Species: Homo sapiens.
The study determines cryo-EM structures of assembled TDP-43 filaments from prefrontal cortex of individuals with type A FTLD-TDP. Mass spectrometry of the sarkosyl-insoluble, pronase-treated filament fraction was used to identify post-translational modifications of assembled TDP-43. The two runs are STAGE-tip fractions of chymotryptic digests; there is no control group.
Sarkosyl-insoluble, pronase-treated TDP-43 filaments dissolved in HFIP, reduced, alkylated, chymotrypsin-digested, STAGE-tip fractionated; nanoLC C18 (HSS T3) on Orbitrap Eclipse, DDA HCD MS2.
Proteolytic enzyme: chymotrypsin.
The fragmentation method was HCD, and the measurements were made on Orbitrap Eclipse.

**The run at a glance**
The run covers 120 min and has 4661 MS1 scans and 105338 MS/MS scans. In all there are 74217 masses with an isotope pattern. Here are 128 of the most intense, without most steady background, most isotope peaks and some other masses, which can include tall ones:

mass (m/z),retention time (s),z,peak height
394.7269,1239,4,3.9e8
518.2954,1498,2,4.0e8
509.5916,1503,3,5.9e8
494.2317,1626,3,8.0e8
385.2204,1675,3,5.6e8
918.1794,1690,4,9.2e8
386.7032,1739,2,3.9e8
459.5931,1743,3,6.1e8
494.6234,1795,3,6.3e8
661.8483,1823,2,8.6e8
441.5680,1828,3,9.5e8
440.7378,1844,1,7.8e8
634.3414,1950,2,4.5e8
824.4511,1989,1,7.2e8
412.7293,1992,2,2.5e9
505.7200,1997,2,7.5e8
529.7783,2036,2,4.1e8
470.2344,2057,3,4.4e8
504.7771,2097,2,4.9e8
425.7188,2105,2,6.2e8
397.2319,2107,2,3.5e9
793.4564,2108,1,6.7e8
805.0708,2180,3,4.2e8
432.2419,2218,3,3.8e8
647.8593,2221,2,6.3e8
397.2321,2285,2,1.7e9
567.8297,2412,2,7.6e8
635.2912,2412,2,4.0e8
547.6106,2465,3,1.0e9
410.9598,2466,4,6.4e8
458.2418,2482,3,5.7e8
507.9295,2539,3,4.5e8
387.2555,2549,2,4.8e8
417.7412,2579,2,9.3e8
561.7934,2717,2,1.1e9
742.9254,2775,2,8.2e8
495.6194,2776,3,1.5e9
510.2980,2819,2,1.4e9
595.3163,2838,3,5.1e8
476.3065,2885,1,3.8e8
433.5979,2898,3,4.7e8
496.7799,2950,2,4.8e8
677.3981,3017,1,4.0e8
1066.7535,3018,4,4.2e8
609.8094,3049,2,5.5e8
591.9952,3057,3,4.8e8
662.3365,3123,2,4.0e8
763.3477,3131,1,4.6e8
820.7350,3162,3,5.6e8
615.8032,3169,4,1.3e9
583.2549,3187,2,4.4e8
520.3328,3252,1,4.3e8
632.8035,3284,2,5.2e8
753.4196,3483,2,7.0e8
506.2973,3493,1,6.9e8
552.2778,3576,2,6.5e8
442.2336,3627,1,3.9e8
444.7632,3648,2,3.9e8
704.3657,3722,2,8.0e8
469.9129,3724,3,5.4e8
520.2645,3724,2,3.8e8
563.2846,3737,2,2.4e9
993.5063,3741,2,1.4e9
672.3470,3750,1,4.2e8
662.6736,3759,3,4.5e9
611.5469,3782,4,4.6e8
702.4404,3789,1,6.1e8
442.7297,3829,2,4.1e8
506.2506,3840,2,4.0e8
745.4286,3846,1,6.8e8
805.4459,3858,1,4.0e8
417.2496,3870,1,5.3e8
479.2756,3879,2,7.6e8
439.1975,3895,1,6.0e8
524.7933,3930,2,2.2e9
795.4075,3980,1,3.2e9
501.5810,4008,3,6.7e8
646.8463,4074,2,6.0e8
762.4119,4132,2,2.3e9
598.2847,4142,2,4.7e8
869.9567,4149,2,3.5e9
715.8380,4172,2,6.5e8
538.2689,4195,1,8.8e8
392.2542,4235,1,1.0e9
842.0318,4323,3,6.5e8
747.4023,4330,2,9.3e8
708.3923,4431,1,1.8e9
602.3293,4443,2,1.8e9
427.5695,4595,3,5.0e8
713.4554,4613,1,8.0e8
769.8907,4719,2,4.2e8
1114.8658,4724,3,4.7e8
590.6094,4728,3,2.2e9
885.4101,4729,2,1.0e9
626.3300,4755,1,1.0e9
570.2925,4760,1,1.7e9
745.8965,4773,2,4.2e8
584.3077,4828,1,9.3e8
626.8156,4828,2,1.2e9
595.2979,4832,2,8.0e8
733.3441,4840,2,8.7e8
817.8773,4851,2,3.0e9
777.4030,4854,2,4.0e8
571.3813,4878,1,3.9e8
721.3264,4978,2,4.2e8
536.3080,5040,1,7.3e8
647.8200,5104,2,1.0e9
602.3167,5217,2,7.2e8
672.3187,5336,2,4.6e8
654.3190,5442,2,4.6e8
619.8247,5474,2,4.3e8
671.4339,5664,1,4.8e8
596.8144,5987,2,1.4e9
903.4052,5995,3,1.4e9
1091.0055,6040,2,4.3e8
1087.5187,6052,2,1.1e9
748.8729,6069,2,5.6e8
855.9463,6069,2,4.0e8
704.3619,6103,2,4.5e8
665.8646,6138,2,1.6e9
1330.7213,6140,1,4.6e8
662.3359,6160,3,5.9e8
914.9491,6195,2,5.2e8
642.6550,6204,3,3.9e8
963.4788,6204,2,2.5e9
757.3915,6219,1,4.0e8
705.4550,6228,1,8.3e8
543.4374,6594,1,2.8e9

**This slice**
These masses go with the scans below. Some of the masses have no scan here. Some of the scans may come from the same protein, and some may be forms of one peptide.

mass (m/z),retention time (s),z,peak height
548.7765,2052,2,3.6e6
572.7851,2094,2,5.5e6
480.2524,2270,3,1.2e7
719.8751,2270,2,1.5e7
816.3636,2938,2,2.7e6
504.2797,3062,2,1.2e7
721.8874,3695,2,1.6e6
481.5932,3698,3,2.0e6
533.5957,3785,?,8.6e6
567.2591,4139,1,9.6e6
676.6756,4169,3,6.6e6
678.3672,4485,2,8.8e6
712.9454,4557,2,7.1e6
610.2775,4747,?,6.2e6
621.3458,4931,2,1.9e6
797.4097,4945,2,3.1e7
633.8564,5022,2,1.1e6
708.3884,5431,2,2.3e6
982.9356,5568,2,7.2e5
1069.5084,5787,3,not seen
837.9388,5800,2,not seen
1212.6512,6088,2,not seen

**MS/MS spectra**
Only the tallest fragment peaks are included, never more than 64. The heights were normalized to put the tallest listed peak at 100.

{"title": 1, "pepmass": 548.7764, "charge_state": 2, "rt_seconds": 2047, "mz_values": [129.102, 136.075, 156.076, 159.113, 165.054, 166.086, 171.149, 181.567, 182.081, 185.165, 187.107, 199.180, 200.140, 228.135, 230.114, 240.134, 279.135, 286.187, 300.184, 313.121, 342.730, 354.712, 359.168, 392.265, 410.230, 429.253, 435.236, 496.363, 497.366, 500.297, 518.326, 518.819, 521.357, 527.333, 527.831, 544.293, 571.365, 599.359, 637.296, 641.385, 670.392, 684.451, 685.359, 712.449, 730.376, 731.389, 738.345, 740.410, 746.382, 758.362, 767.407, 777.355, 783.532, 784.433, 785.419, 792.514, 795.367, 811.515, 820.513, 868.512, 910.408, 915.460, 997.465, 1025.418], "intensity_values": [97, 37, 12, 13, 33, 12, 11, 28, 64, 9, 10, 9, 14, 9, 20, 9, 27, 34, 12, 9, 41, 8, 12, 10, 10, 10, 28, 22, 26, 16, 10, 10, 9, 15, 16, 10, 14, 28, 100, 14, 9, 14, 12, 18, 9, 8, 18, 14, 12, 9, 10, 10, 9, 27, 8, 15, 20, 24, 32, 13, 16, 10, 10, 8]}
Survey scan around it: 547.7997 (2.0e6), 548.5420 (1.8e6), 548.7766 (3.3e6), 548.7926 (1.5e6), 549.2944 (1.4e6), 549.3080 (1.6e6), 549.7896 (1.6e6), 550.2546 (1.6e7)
Proposed sequence: VSNKINAGMY
P(correct): 0.99
Also possible: n/a
What each peak is:
| m/z | ion |
|---|---|
| 136.075 | Y immonium |
| 159.113 | a2 |
| 182.081 | y1 |
| 187.107 | b2 |
| 313.121 | y2 |
| 429.253 | b4 |
| 767.407 | b8-NH3 |
| 784.433 | b8 |
| 915.460 | b9 |
| 997.465 | y9 |
Probably mixed in: SGRKAVIVKNIDDGTSDRPY (4+), giving y2 279.135, y3 435.236, b5 500.297, b6 599.359, y5 637.296, b7 712.449, y6 738.345, y7 795.367, b8 811.515, y9 1025.418

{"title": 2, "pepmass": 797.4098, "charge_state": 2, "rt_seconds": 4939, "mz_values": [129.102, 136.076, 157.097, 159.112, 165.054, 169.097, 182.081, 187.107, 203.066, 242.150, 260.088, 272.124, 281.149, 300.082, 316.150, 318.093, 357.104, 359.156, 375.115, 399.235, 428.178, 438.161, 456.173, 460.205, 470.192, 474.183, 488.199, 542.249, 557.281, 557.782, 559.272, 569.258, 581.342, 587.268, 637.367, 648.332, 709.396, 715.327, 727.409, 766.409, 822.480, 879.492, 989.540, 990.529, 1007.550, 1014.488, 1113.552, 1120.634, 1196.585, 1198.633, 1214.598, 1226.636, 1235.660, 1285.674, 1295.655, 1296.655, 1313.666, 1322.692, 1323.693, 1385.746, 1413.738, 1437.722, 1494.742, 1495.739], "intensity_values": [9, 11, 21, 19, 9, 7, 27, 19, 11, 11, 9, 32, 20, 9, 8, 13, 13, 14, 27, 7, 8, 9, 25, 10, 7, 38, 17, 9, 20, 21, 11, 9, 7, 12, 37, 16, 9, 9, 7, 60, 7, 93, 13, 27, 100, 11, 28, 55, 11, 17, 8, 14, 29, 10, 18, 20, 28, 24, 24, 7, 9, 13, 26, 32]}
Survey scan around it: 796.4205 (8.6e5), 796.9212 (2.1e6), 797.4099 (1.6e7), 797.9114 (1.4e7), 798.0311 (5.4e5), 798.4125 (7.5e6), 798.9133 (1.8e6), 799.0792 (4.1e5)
Proposed sequence: VGDSDLQLERISVY
P(correct): 0.99
Also possible: n/a
What each peak is:
| m/z | ion |
|---|---|
| 129.102 | a2 |
| 136.076 | Y immonium |
| 157.097 | b2 |
| 159.112 | internal SV-CO |
| 169.097 | internal SV-H2O |
| 182.081 | y1 |
| 187.107 | internal SV |
| 203.066 | internal DS |
| 242.150 | internal LQ |
| 260.088 | internal GDS |
| 272.124 | b3 |
| 281.149 | y2 |
| 300.082 | internal DSD-H2O |
| 316.150 | internal SDL |
| 318.093 | internal DSD |
| 359.156 | b4 |
| 375.115 | internal GDSD |
| 399.235 | internal LER |
| 456.173 | b5-H2O |
| 474.183 | b5 |
| 557.281 | b10²⁺ |
| 557.782 | b10²⁺ M+1 |
| 559.272 | a6 |
| 569.258 | b6-H2O |
| 587.268 | b6 |
| 637.367 | y5 |
| 648.332 | b12-H2O²⁺ |
| 715.327 | b7 |
| 766.409 | y6 |
| 879.492 | y7 |
| 989.540 | y8-H2O |
| 990.529 | y8-NH3 |
| 1007.550 | y8 |
| 1113.552 | b10 |
| 1120.634 | y9 |
| 1198.633 | a11 |
| 1226.636 | b11 |
| 1235.660 | y10 |
| 1285.674 | a12 |
| 1295.655 | b12-H2O |
| 1296.655 | b12-H2O M+1 |
| 1313.666 | b12 |
| 1322.692 | y11 |
| 1323.693 | y11 M+1 |
| 1437.722 | y12 |
| 1494.742 | y13 |
| 1495.739 | y13 M+1 |

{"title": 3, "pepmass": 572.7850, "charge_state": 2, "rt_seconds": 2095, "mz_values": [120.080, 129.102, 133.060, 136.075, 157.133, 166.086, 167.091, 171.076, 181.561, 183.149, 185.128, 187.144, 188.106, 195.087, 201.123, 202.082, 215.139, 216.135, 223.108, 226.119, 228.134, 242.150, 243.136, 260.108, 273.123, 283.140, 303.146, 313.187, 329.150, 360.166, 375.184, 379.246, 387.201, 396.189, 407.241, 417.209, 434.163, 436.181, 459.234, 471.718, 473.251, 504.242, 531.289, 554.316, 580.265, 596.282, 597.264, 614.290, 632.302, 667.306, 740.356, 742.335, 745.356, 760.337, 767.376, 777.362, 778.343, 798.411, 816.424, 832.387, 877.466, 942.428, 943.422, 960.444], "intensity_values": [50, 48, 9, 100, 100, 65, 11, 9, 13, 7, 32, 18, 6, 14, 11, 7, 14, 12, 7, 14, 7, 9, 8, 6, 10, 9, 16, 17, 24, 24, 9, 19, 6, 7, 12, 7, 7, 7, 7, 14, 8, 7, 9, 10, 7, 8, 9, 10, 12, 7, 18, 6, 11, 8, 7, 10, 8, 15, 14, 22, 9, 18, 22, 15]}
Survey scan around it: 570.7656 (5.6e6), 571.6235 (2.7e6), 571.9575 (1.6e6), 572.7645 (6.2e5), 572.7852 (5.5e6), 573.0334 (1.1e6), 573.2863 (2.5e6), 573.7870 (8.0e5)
Proposed sequence: AIQSKNSSYF
P(correct): 0.95
Also possible: n/a
What each peak is:
| m/z | ion |
|---|---|
| 120.080 | F immonium |
| 136.075 | Y immonium |
| 157.133 | a2 |
| 166.086 | y1 |
| 167.091 | y1 M+1 |
| 185.128 | b2 |
| 202.082 | internal NS |
| 216.135 | internal SK |
| 242.150 | internal IQ |
| 313.187 | b3 |
| 329.150 | y2 |
| 417.209 | internal SKNS |
| 471.718 | y8-H2O²⁺ |
| 745.356 | y6 |
| 798.411 | b8-H2O |
| 816.424 | b8 |
| 832.387 | y7 |
| 942.428 | y8-H2O |
| 943.422 | y8-NH3 |
| 960.444 | y8 |

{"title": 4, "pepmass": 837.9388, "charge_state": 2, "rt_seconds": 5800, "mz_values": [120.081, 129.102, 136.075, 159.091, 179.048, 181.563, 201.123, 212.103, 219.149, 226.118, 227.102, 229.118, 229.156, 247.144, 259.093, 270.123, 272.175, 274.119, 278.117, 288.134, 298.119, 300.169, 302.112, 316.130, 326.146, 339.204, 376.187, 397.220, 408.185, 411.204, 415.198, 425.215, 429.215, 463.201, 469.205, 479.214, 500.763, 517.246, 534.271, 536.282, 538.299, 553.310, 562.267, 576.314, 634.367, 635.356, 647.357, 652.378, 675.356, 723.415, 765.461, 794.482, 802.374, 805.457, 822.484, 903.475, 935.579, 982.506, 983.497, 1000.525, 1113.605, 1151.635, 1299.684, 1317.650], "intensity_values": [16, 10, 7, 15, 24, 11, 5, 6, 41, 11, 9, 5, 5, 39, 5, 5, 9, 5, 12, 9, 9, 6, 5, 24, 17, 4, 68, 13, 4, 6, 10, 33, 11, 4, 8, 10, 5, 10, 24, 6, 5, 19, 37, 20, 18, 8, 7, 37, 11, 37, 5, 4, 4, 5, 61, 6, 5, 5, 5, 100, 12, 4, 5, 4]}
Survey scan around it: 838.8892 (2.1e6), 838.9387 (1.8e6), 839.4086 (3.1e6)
Proposed sequence: FVEWIPNNVKVAVC[+57.0215]
P(correct): 0.99
Also possible: n/a
What each peak is:
| m/z | ion |
|---|---|
| 120.081 | F immonium |
| 159.091 | W immonium |
| 179.048 | y1 |
| 201.123 | internal VE-CO |
| 212.103 | internal PN |
| 219.149 | a2 |
| 229.118 | internal VE |
| 247.144 | b2 |
| 272.175 | internal WI-CO |
| 278.117 | y2 |
| 288.134 | internal EW-CO |
| 298.119 | internal EW-H2O |
| 300.169 | internal WI |
| 316.130 | internal EW |
| 326.146 | internal PNN |
| 376.187 | b3 |
| 397.220 | internal WIP |
| 411.204 | internal EWI-H2O |
| 415.198 | internal VEW |
| 425.215 | internal PNNV |
| 429.215 | internal EWI |
| 500.763 | y9²⁺ |
| 534.271 | a4 |
| 553.310 | internal PNNVK |
| 562.267 | b4 |
| 576.314 | y5 |
| 647.357 | a5 |
| 652.378 | internal PNNVKV |
| 675.356 | b5 |
| 903.475 | y8 |
| 983.497 | y9-NH3 |
| 1000.525 | y9 |
| 1113.605 | y10 |
| 1299.684 | y11 |

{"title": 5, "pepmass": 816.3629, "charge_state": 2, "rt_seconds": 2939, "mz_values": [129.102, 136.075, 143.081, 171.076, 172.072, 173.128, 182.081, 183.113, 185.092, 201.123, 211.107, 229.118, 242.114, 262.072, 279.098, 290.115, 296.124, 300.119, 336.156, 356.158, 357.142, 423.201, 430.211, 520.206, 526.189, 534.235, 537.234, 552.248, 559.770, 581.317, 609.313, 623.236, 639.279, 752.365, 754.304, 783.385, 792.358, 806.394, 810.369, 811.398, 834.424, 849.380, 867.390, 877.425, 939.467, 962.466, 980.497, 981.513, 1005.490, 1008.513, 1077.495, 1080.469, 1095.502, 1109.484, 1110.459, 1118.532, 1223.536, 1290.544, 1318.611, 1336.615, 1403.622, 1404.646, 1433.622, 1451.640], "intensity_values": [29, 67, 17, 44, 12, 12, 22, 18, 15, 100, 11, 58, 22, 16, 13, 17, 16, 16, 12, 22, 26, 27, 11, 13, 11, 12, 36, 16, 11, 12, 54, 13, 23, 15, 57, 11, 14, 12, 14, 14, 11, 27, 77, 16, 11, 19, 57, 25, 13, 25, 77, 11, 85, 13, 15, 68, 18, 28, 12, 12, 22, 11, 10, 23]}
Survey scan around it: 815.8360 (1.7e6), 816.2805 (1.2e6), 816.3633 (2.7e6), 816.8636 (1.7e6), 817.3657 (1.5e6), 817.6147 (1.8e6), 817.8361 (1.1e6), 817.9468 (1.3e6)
Proposed sequence: EVISDEHGIDPSGNY
P(correct): 0.99
Also possible: n/a
What each peak is:
| m/z | ion |
|---|---|
| 136.075 | Y immonium |
| 172.072 | internal GN |
| 182.081 | y1 |
| 185.092 | internal PS |
| 201.123 | a2 |
| 211.107 | b2-H2O |
| 229.118 | b2 |
| 242.114 | internal PSG |
| 279.098 | y2-NH3 |
| 296.124 | y2 |
| 300.119 | internal DPS |
| 356.158 | internal PSGN |
| 357.142 | internal DPSG |
| 423.201 | internal HGID |
| 520.206 | y5-NH3 |
| 537.234 | y5 |
| 792.358 | b7-H2O |
| 810.369 | b7 |
| 849.380 | b8-H2O |
| 867.390 | b8 |
| 962.466 | b9-H2O |
| 1077.495 | b10-H2O |
| 1095.502 | b10 |
| 1290.544 | y12 |
| 1318.611 | b13-H2O |
| 1336.615 | b13 |
| 1403.622 | y13 |
| 1433.622 | b14-NH3 |

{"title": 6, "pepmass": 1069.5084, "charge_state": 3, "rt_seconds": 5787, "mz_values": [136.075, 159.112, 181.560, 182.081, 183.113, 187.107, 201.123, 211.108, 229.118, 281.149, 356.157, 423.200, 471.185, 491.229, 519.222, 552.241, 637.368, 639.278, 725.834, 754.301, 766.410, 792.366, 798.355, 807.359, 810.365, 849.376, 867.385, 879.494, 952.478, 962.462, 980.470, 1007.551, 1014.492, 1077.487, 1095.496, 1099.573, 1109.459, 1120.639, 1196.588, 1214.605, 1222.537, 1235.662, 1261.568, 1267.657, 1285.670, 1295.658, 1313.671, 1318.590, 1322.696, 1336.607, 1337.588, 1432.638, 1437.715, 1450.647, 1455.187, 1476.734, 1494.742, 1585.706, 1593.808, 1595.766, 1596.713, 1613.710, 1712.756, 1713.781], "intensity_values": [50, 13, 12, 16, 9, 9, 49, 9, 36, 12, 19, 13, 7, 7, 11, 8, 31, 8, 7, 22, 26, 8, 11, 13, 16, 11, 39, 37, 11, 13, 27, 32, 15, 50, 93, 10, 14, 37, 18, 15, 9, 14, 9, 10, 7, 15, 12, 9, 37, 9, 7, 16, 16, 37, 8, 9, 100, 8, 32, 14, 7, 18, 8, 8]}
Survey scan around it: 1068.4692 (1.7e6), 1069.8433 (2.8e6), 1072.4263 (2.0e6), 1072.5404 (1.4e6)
Relative to scan 5, the neutral mass is about 1574.79 Da heavier. The peaks in common include scan 5's b2, b7, b8, b10, b13 and y1.
Proposed sequence: EVISDEHGIDPSGNYVGDSDLQLERISVY
P(correct): 0.99
Also possible: n/a
What each peak is:
| m/z | ion |
|---|---|
| 136.075 | Y immonium |
| 159.112 | internal SV-CO |
| 182.081 | y1 |
| 187.107 | internal SV |
| 201.123 | a2 |
| 211.108 | b2-H2O |
| 229.118 | b2 |
| 281.149 | y2 |
| 356.157 | internal PSGN |
| 423.200 | internal HGID |
| 519.222 | internal PSGNY |
| 637.368 | y5 |
| 766.410 | y6 |
| 798.355 | b15-H2O²⁺ |
| 807.359 | b15²⁺ |
| 810.365 | b7 |
| 849.376 | b8-H2O |
| 867.385 | b8 |
| 879.494 | y7 |
| 952.478 | a9 |
| 962.462 | b9-H2O |
| 980.470 | b9 |
| 1007.551 | y8 |
| 1077.487 | b10-H2O |
| 1095.496 | b10 |
| 1120.639 | y9 |
| 1235.662 | y10 |
| 1261.568 | b12-H2O |
| 1318.590 | b13-H2O |
| 1322.696 | y11 |
| 1336.607 | b13 |
| 1432.638 | b14-H2O |
| 1437.715 | y12 |
| 1450.647 | b14 |
| 1455.187 | b27-NH3²⁺ |
| 1476.734 | y13-H2O |
| 1494.742 | y13 |
| 1585.706 | a15 |
| 1593.808 | y14 |
| 1613.710 | b15 |

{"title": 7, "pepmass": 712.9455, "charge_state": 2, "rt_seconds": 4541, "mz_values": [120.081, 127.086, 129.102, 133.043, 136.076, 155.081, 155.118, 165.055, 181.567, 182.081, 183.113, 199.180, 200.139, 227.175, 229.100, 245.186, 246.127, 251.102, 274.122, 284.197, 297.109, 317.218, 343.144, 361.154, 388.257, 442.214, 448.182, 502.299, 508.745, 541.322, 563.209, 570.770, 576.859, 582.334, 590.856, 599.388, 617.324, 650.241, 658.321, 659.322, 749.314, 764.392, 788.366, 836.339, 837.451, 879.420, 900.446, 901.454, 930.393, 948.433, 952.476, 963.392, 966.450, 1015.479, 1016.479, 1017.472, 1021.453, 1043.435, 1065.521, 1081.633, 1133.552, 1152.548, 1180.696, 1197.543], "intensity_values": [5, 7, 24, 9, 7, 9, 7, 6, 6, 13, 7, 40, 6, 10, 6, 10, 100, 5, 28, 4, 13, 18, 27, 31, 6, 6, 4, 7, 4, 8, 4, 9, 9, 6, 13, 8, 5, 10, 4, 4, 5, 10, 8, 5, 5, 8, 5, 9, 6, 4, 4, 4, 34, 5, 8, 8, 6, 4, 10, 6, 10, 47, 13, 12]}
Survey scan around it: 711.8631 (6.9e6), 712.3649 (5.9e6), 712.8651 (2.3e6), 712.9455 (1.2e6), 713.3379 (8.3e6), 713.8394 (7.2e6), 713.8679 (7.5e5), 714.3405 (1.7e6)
Proposed sequence: AKKGLTPSQIGVIL
P(correct): 0.75
Also possible: n/a
What each peak is:
| m/z | ion |
|---|---|
| 183.113 | b2-NH3 |
| 200.139 | b2 |
| 227.175 | y2-H2O |
| 245.186 | y2 |
| 541.322 | b11²⁺ |
| 590.856 | b12²⁺ |
| 599.388 | b6 |
| 1081.633 | b11 |
| 1180.696 | b12 |
Probably mixed in: C[+57.0215]LSVSDFDNAKGL (2+), giving b2 274.122, y3 317.218, b3 361.154, y4 388.257, y5 502.299, y6 617.324, y7 764.392, y8 879.420, y9 966.450, y10 1065.521, y11 1152.548

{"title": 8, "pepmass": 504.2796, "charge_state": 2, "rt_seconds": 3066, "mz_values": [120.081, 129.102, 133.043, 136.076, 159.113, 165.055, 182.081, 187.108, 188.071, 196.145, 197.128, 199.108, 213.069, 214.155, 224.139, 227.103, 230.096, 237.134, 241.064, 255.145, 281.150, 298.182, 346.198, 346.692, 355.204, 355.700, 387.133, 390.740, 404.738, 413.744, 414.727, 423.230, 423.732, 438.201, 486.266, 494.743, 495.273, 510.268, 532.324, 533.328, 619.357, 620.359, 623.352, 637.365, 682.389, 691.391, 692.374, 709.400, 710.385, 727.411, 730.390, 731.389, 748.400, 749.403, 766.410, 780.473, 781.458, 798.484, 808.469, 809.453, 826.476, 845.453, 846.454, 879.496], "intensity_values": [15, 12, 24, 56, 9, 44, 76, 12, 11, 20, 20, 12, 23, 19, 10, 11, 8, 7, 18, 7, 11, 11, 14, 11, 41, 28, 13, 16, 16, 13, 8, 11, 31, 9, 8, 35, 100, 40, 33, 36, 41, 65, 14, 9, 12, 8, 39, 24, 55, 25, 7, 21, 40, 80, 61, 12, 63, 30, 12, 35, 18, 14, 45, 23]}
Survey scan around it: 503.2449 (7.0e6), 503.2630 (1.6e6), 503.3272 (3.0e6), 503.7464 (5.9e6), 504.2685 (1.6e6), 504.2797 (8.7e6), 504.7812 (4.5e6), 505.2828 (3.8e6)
Compared with scan 2, the neutral mass is about 586.26 Da lighter. Shared peaks include scan 2's y1, y2, y5, y6 and y7. Moved by the same mass: scan 2's b12 to 727.411 (b6 here).
Proposed sequence: QLERISVY
P(correct): 0.99
Also possible: n/a
What each peak is:
| m/z | ion |
|---|---|
| 136.076 | Y immonium |
| 159.113 | internal SV-CO |
| 182.081 | y1 |
| 187.108 | internal SV |
| 214.155 | a2 |
| 224.139 | b2-H2O |
| 255.145 | b4-H2O²⁺ |
| 281.150 | y2 |
| 355.204 | b6-H2O²⁺ |
| 355.700 | b6-NH3²⁺ |
| 404.738 | b7-H2O²⁺ |
| 413.744 | b7²⁺ |
| 486.266 | internal ERIS |
| 495.273 | prec-H2O²⁺ |
| 510.268 | b4-NH3 |
| 619.357 | y5-H2O |
| 623.352 | b5-NH3 |
| 637.365 | y5 |
| 709.400 | b6-H2O |
| 710.385 | b6-NH3 |
| 727.411 | b6 |
| 748.400 | y6-H2O |
| 766.410 | y6 |
| 798.484 | a7 |
| 808.469 | b7-H2O |
| 809.453 | b7-NH3 |
| 826.476 | b7 |
| 879.496 | y7 |

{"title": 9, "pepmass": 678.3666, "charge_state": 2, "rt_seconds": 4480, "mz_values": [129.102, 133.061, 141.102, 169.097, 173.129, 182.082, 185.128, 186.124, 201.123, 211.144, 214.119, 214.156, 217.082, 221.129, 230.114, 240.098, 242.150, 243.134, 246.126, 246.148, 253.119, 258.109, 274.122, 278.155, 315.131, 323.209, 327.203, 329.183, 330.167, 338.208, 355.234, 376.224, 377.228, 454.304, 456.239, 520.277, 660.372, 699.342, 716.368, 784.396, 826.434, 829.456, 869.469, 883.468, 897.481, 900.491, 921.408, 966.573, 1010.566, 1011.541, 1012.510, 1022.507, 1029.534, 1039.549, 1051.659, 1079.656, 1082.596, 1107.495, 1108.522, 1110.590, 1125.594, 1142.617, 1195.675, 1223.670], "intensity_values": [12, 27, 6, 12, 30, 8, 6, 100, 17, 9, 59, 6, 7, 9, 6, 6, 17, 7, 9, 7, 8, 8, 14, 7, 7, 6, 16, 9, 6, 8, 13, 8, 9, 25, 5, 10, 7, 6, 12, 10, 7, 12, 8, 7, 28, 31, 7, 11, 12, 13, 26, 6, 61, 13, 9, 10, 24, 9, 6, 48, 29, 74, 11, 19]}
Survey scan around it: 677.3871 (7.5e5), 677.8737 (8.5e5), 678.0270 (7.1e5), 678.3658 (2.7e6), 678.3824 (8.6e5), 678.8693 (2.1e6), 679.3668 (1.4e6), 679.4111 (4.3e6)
Proposed sequence: NVIEALRENALN
P(correct): 0.99
Also possible: n/a
What each peak is:
| m/z | ion |
|---|---|
| 133.061 | y1 |
| 185.128 | internal AL |
| 186.124 | a2 |
| 214.119 | b2 |
| 243.134 | internal IE |
| 246.148 | y2 |
| 315.131 | internal ENA |
| 327.203 | b3 |
| 520.277 | b9²⁺ |
| 699.342 | y6-NH3 |
| 716.368 | y6 |
| 829.456 | y7 |
| 883.468 | y8-NH3 |
| 900.491 | y8 |
| 1012.510 | y9-NH3 |
| 1029.534 | y9 |
| 1039.549 | b9 |
| 1082.596 | a10 |
| 1110.590 | b10 |
| 1125.594 | y10-NH3 |
| 1142.617 | y10 |
| 1195.675 | a11 |
| 1223.670 | b11 |

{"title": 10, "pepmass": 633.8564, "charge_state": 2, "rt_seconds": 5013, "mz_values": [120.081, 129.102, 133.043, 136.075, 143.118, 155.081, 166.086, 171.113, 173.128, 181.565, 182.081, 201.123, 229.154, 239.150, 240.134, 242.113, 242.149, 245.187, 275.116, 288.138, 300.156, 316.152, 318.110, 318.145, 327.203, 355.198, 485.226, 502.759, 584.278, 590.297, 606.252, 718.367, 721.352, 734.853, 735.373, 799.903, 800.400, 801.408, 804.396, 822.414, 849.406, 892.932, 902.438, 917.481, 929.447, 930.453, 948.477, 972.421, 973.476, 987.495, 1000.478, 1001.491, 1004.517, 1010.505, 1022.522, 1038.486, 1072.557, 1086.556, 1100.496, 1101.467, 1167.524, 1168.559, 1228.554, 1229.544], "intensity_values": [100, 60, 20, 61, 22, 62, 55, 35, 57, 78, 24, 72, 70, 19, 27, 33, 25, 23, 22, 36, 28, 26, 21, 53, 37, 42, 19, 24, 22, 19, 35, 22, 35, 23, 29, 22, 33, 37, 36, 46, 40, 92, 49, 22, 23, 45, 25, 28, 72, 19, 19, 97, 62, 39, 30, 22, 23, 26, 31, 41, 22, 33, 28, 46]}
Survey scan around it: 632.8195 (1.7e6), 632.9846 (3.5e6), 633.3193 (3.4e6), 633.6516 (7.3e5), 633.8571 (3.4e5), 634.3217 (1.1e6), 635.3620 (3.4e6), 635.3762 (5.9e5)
Proposed sequence: QIHVEQSISLL
P(correct): 0.75
Also possible: n/a
What each peak is:
| m/z | ion |
|---|---|
| 242.149 | b2 |
| 245.187 | y2 |
| 502.759 | b9-H2O²⁺ |
| 590.297 | b5-NH3 |
| 735.373 | b6 |
| 804.396 | b7-H2O |
| 822.414 | b7 |
| 917.481 | b8-H2O |
| 1004.517 | b9-H2O |
| 1022.522 | b9 |

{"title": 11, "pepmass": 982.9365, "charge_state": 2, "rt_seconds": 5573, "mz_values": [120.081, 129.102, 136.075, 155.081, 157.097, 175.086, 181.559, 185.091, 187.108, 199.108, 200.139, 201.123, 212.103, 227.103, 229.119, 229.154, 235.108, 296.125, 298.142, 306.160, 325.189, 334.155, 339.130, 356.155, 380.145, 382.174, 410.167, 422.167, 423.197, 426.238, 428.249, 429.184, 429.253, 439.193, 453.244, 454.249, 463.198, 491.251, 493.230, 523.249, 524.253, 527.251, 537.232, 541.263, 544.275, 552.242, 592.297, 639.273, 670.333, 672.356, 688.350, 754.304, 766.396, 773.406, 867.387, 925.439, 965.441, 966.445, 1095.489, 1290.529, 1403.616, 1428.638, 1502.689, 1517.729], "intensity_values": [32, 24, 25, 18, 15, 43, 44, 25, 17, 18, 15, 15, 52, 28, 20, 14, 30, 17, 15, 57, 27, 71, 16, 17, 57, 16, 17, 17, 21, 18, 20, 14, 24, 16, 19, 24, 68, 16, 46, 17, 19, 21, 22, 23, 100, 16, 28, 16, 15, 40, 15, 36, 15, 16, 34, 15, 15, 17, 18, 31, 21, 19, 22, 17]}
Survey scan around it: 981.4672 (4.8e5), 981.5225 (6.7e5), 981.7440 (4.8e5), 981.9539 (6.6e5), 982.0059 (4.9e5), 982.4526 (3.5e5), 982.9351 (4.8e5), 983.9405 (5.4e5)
Against scan 5, this peptide measures about 333.15 Da heavier. Recurring here: scan 5's y2, y5, y12 and y13. Shifted by that mass: that scan's b10 to 1428.638 (b12 here).
Proposed sequence: FWEVISDEHGIDPSGNY
P(correct): 0.90
Also possible: n/a
What each peak is:
| m/z | ion |
|---|---|
| 120.081 | F immonium |
| 136.075 | Y immonium |
| 296.125 | y2 |
| 306.160 | a2 |
| 334.155 | b2 |
| 356.155 | internal PSGN |
| 422.167 | y4-H2O |
| 423.197 | internal HGID |
| 463.198 | b3 |
| 537.232 | y5 |
| 1290.529 | y12 |
| 1403.616 | y13 |
| 1428.638 | b12 |
| 1502.689 | y14 |

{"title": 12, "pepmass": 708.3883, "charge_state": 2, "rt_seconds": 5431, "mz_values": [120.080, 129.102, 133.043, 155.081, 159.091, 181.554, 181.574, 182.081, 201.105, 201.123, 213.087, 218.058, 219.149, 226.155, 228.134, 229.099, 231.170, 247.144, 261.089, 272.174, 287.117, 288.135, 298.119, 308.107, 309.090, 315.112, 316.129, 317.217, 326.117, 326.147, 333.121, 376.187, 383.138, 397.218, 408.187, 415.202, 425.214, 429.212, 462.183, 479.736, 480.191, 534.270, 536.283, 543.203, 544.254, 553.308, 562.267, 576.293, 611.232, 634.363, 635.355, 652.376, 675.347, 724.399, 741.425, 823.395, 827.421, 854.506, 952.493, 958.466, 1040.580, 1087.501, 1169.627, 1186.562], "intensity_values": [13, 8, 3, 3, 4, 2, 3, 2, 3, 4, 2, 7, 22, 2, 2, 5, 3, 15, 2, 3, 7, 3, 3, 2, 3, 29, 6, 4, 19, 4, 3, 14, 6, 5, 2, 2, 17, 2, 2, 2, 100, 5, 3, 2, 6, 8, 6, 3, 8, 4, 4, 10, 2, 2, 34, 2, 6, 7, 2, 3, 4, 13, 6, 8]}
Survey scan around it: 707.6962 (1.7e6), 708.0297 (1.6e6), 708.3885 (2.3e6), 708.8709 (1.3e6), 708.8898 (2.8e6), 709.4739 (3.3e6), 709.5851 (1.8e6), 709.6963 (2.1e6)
Against scan 4, this peptide measures about 259.10 Da lighter. Shared peaks include that scan's b2, b3, b4 and b5. Shifted by that mass: scan 4's y5 to 317.217 (y3 here), y9 to 741.425 (y7 here), y10 to 854.506 (y8 here), y11 to 1040.580 (y9 here).
Proposed sequence: FVEWIPNNVKVA
P(correct): 0.90
Also possible: n/a
What each peak is:
| m/z | ion |
|---|---|
| 120.080 | F immonium |
| 159.091 | W immonium |
| 219.149 | a2 |
| 247.144 | b2 |
| 317.217 | y3 |
| 326.147 | internal PNN |
| 376.187 | b3 |
| 425.214 | internal PNNV |
| 429.212 | internal EWI |
| 534.270 | a4 |
| 544.254 | b4-H2O |
| 553.308 | internal PNNVK |
| 562.267 | b4 |
| 652.376 | internal PNNVKV |
| 675.347 | b5 |
| 724.399 | y7-NH3 |
| 741.425 | y7 |
| 854.506 | y8 |
| 1040.580 | y9 |
| 1169.627 | y10 |

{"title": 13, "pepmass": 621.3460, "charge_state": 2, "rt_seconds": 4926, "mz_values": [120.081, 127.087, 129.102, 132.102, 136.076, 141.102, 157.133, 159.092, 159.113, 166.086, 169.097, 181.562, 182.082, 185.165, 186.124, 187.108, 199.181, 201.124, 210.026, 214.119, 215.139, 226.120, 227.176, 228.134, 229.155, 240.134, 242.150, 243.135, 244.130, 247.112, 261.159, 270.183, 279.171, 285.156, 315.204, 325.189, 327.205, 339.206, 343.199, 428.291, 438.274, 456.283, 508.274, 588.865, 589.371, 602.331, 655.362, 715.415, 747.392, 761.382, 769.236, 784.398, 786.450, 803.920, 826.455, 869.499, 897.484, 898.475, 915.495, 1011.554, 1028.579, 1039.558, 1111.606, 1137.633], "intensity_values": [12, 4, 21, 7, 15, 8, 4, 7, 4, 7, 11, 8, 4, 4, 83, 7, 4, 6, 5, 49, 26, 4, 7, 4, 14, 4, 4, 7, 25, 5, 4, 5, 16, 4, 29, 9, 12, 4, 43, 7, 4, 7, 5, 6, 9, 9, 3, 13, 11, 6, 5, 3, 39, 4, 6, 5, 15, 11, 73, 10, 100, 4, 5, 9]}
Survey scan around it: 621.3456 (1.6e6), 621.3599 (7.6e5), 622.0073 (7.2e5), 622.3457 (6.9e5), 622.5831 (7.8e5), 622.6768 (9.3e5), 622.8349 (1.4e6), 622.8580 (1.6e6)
Relative to scan 9, this peptide measures about 114.04 Da lighter. Shared peaks include that scan's b2, b3 and b9. Moved by the same mass: scan 9's y2 to 132.102 (y1 here), y6 to 602.331 (y5 here), y7 to 715.415 (y6 here), y8 to 786.450 (y7 here), y9 to 915.495 (y8 here).
Proposed sequence: NVIEALRENAL
P(correct): 0.99
Also possible: n/a
What each peak is:
| m/z | ion |
|---|---|
| 132.102 | y1 |
| 186.124 | a2 |
| 214.119 | b2 |
| 215.139 | internal IE-CO |
| 243.135 | internal IE |
| 327.205 | b3 |
| 602.331 | y5 |
| 715.415 | y6 |
| 786.450 | y7 |
| 897.484 | y8-H2O |
| 898.475 | y8-NH3 |
| 915.495 | y8 |
| 1011.554 | y9-NH3 |
| 1028.579 | y9 |
| 1039.558 | b9 |

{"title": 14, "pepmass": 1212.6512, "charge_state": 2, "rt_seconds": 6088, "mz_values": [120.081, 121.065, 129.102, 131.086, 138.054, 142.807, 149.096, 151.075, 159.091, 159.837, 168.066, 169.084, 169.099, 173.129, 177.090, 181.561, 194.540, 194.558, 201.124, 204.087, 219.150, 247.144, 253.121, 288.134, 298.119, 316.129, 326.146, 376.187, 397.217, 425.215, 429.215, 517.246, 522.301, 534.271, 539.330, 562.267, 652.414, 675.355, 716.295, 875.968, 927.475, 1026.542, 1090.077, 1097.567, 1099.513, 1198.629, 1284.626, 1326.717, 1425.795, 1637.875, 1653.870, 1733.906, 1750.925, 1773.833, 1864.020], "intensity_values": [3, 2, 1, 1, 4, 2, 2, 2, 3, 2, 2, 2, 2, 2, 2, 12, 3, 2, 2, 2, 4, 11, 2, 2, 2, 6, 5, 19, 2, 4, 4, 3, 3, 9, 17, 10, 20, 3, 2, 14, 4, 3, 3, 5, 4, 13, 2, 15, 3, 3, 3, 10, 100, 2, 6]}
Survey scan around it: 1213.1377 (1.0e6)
Proposed sequence: FVEWIPNNVKVAVC[+57.0215]DIPPRGL selected as M+1
P(correct): 0.90
Also possible: n/a
What each peak is:
| m/z | ion |
|---|---|
| 120.081 | F immonium |
| 159.091 | W immonium |
| 219.150 | a2 |
| 247.144 | b2 |
| 326.146 | internal PNN |
| 376.187 | b3 |
| 425.215 | internal PNNV |
| 429.215 | internal EWI |
| 522.301 | y5-NH3 |
| 534.271 | a4 |
| 539.330 | y5 |
| 562.267 | b4 |
| 652.414 | y6 |
| 675.355 | b5 |
| 927.475 | y8 |
| 1026.542 | y9 |
| 1097.567 | y10 |
| 1326.717 | b11 |

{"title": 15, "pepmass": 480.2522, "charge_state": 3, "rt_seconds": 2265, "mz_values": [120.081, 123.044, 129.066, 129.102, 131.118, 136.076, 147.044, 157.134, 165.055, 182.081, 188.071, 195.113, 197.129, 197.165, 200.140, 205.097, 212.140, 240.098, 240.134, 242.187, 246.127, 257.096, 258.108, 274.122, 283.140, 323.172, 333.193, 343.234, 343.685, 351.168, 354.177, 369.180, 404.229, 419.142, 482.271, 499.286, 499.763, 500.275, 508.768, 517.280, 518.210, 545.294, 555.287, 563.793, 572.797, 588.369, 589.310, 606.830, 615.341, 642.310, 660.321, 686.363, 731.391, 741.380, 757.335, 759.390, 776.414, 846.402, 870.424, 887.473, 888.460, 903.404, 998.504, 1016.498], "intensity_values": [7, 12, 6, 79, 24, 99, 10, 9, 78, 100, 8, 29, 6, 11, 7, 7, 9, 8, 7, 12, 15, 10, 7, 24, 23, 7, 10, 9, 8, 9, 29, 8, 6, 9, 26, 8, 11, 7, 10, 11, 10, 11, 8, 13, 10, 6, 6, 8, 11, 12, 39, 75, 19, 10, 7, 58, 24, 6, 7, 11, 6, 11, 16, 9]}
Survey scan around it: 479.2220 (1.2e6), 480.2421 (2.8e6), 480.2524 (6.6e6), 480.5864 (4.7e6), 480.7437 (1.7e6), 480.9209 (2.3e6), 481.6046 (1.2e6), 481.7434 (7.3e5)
Proposed sequence: KLTSDDVKEQIY
P(correct): 0.99
Also possible: n/a
What each peak is:
| m/z | ion |
|---|---|
| 136.076 | Y immonium |
| 182.081 | y1 |
| 242.187 | b2 |
| 343.234 | b3 |
| 419.142 | internal TSDD |
| 499.286 | internal KEQI |
| 499.763 | b9-H2O²⁺ |
| 508.768 | b9²⁺ |
| 545.294 | b5 |
| 563.793 | b10-H2O²⁺ |
| 572.797 | b10²⁺ |
| 642.310 | b6-H2O |
| 660.321 | b6 |
| 731.391 | a7 |
| 741.380 | b7-H2O |
| 759.390 | b7 |

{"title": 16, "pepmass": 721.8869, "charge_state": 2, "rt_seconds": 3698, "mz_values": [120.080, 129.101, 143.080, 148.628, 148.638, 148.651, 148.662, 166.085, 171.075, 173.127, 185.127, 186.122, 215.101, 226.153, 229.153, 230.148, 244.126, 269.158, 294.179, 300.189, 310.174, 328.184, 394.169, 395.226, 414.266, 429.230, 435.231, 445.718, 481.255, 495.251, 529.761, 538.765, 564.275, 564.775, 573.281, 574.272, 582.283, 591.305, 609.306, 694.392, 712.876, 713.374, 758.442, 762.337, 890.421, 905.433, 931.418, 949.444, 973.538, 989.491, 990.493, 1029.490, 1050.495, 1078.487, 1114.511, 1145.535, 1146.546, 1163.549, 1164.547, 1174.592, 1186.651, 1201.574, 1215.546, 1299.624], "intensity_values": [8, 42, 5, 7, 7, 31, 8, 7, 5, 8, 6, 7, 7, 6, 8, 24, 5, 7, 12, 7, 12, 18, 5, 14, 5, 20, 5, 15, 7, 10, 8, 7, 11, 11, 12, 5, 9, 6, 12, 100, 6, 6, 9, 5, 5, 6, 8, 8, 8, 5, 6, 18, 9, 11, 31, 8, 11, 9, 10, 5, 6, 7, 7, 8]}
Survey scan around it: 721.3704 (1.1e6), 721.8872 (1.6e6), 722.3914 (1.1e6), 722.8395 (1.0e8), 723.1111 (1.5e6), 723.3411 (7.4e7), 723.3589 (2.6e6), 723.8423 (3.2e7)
Proposed sequence: KLATPTYGDLNHL
P(correct): 0.90
Also possible: n/a
What each peak is:
| m/z | ion |
|---|---|
| 269.158 | y2 |
| 414.266 | b4 |
| 712.876 | prec-H2O²⁺ |
| 713.374 | prec-H2O²⁺ M+1 |
| 1029.490 | y9 |
| 1174.592 | b11 |
| 1201.574 | y11 |

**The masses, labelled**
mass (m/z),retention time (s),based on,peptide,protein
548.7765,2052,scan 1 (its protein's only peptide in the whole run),VSNKINAGMY,GMPPB (rests on one peptide)
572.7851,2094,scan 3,AIQSKNSSYF,TUBB3 (or a close relative)
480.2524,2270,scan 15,KLTSDDVKEQIY,RPS13
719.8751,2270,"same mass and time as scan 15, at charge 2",KLTSDDVKEQIY,RPS13
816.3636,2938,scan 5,EVISDEHGIDPSGNY,TUBB3
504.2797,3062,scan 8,QLERISVY,TUBB3 (or a close relative)
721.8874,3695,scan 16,KLATPTYGDLNHL,TUBB3
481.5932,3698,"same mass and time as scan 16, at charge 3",KLATPTYGDLNHL,TUBB3
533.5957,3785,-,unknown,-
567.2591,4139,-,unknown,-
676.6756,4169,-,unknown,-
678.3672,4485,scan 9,NVIEALRENALN,DTNA
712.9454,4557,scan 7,AKKGLTPSQIGVIL (uncertain),"RPS13, if the peptide is right"
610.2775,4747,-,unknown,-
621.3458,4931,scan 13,NVIEALRENAL,DTNA
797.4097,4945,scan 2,VGDSDLQLERISVY,TUBB3
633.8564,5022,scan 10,QIHVEQSISLL (uncertain),"DTNA, if the peptide is right"
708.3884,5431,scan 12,FVEWIPNNVKVA,TUBB3 (or a close relative)
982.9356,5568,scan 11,FWEVISDEHGIDPSGNY,TUBB3
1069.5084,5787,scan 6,EVISDEHGIDPSGNYVGDSDLQLERISVY,TUBB3
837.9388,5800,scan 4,FVEWIPNNVKVAVC[+57.0215],TUBB3 (or a close relative)
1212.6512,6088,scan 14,FVEWIPNNVKVAVC[+57.0215]DIPPRGL selected as M+1,TUBB3 (or a close relative)

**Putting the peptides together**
- Scans 2, 3, 4, 5, 6, 8, 11, 12, 14 and 16: 10 peptides of Tubulin beta-3 chain (TUBB3, Q13509). These scans cover residues 20-50, 216-228 and 332-361 of its 450 residues. 5 of the peptides could also come from a close relative.
- Scans 9 and 13: 2 peptides of Dystrobrevin alpha (DTNA, Q9Y4J8). These scans cover residues 57-68 of its 743 residues. Scan 10 may belong here too.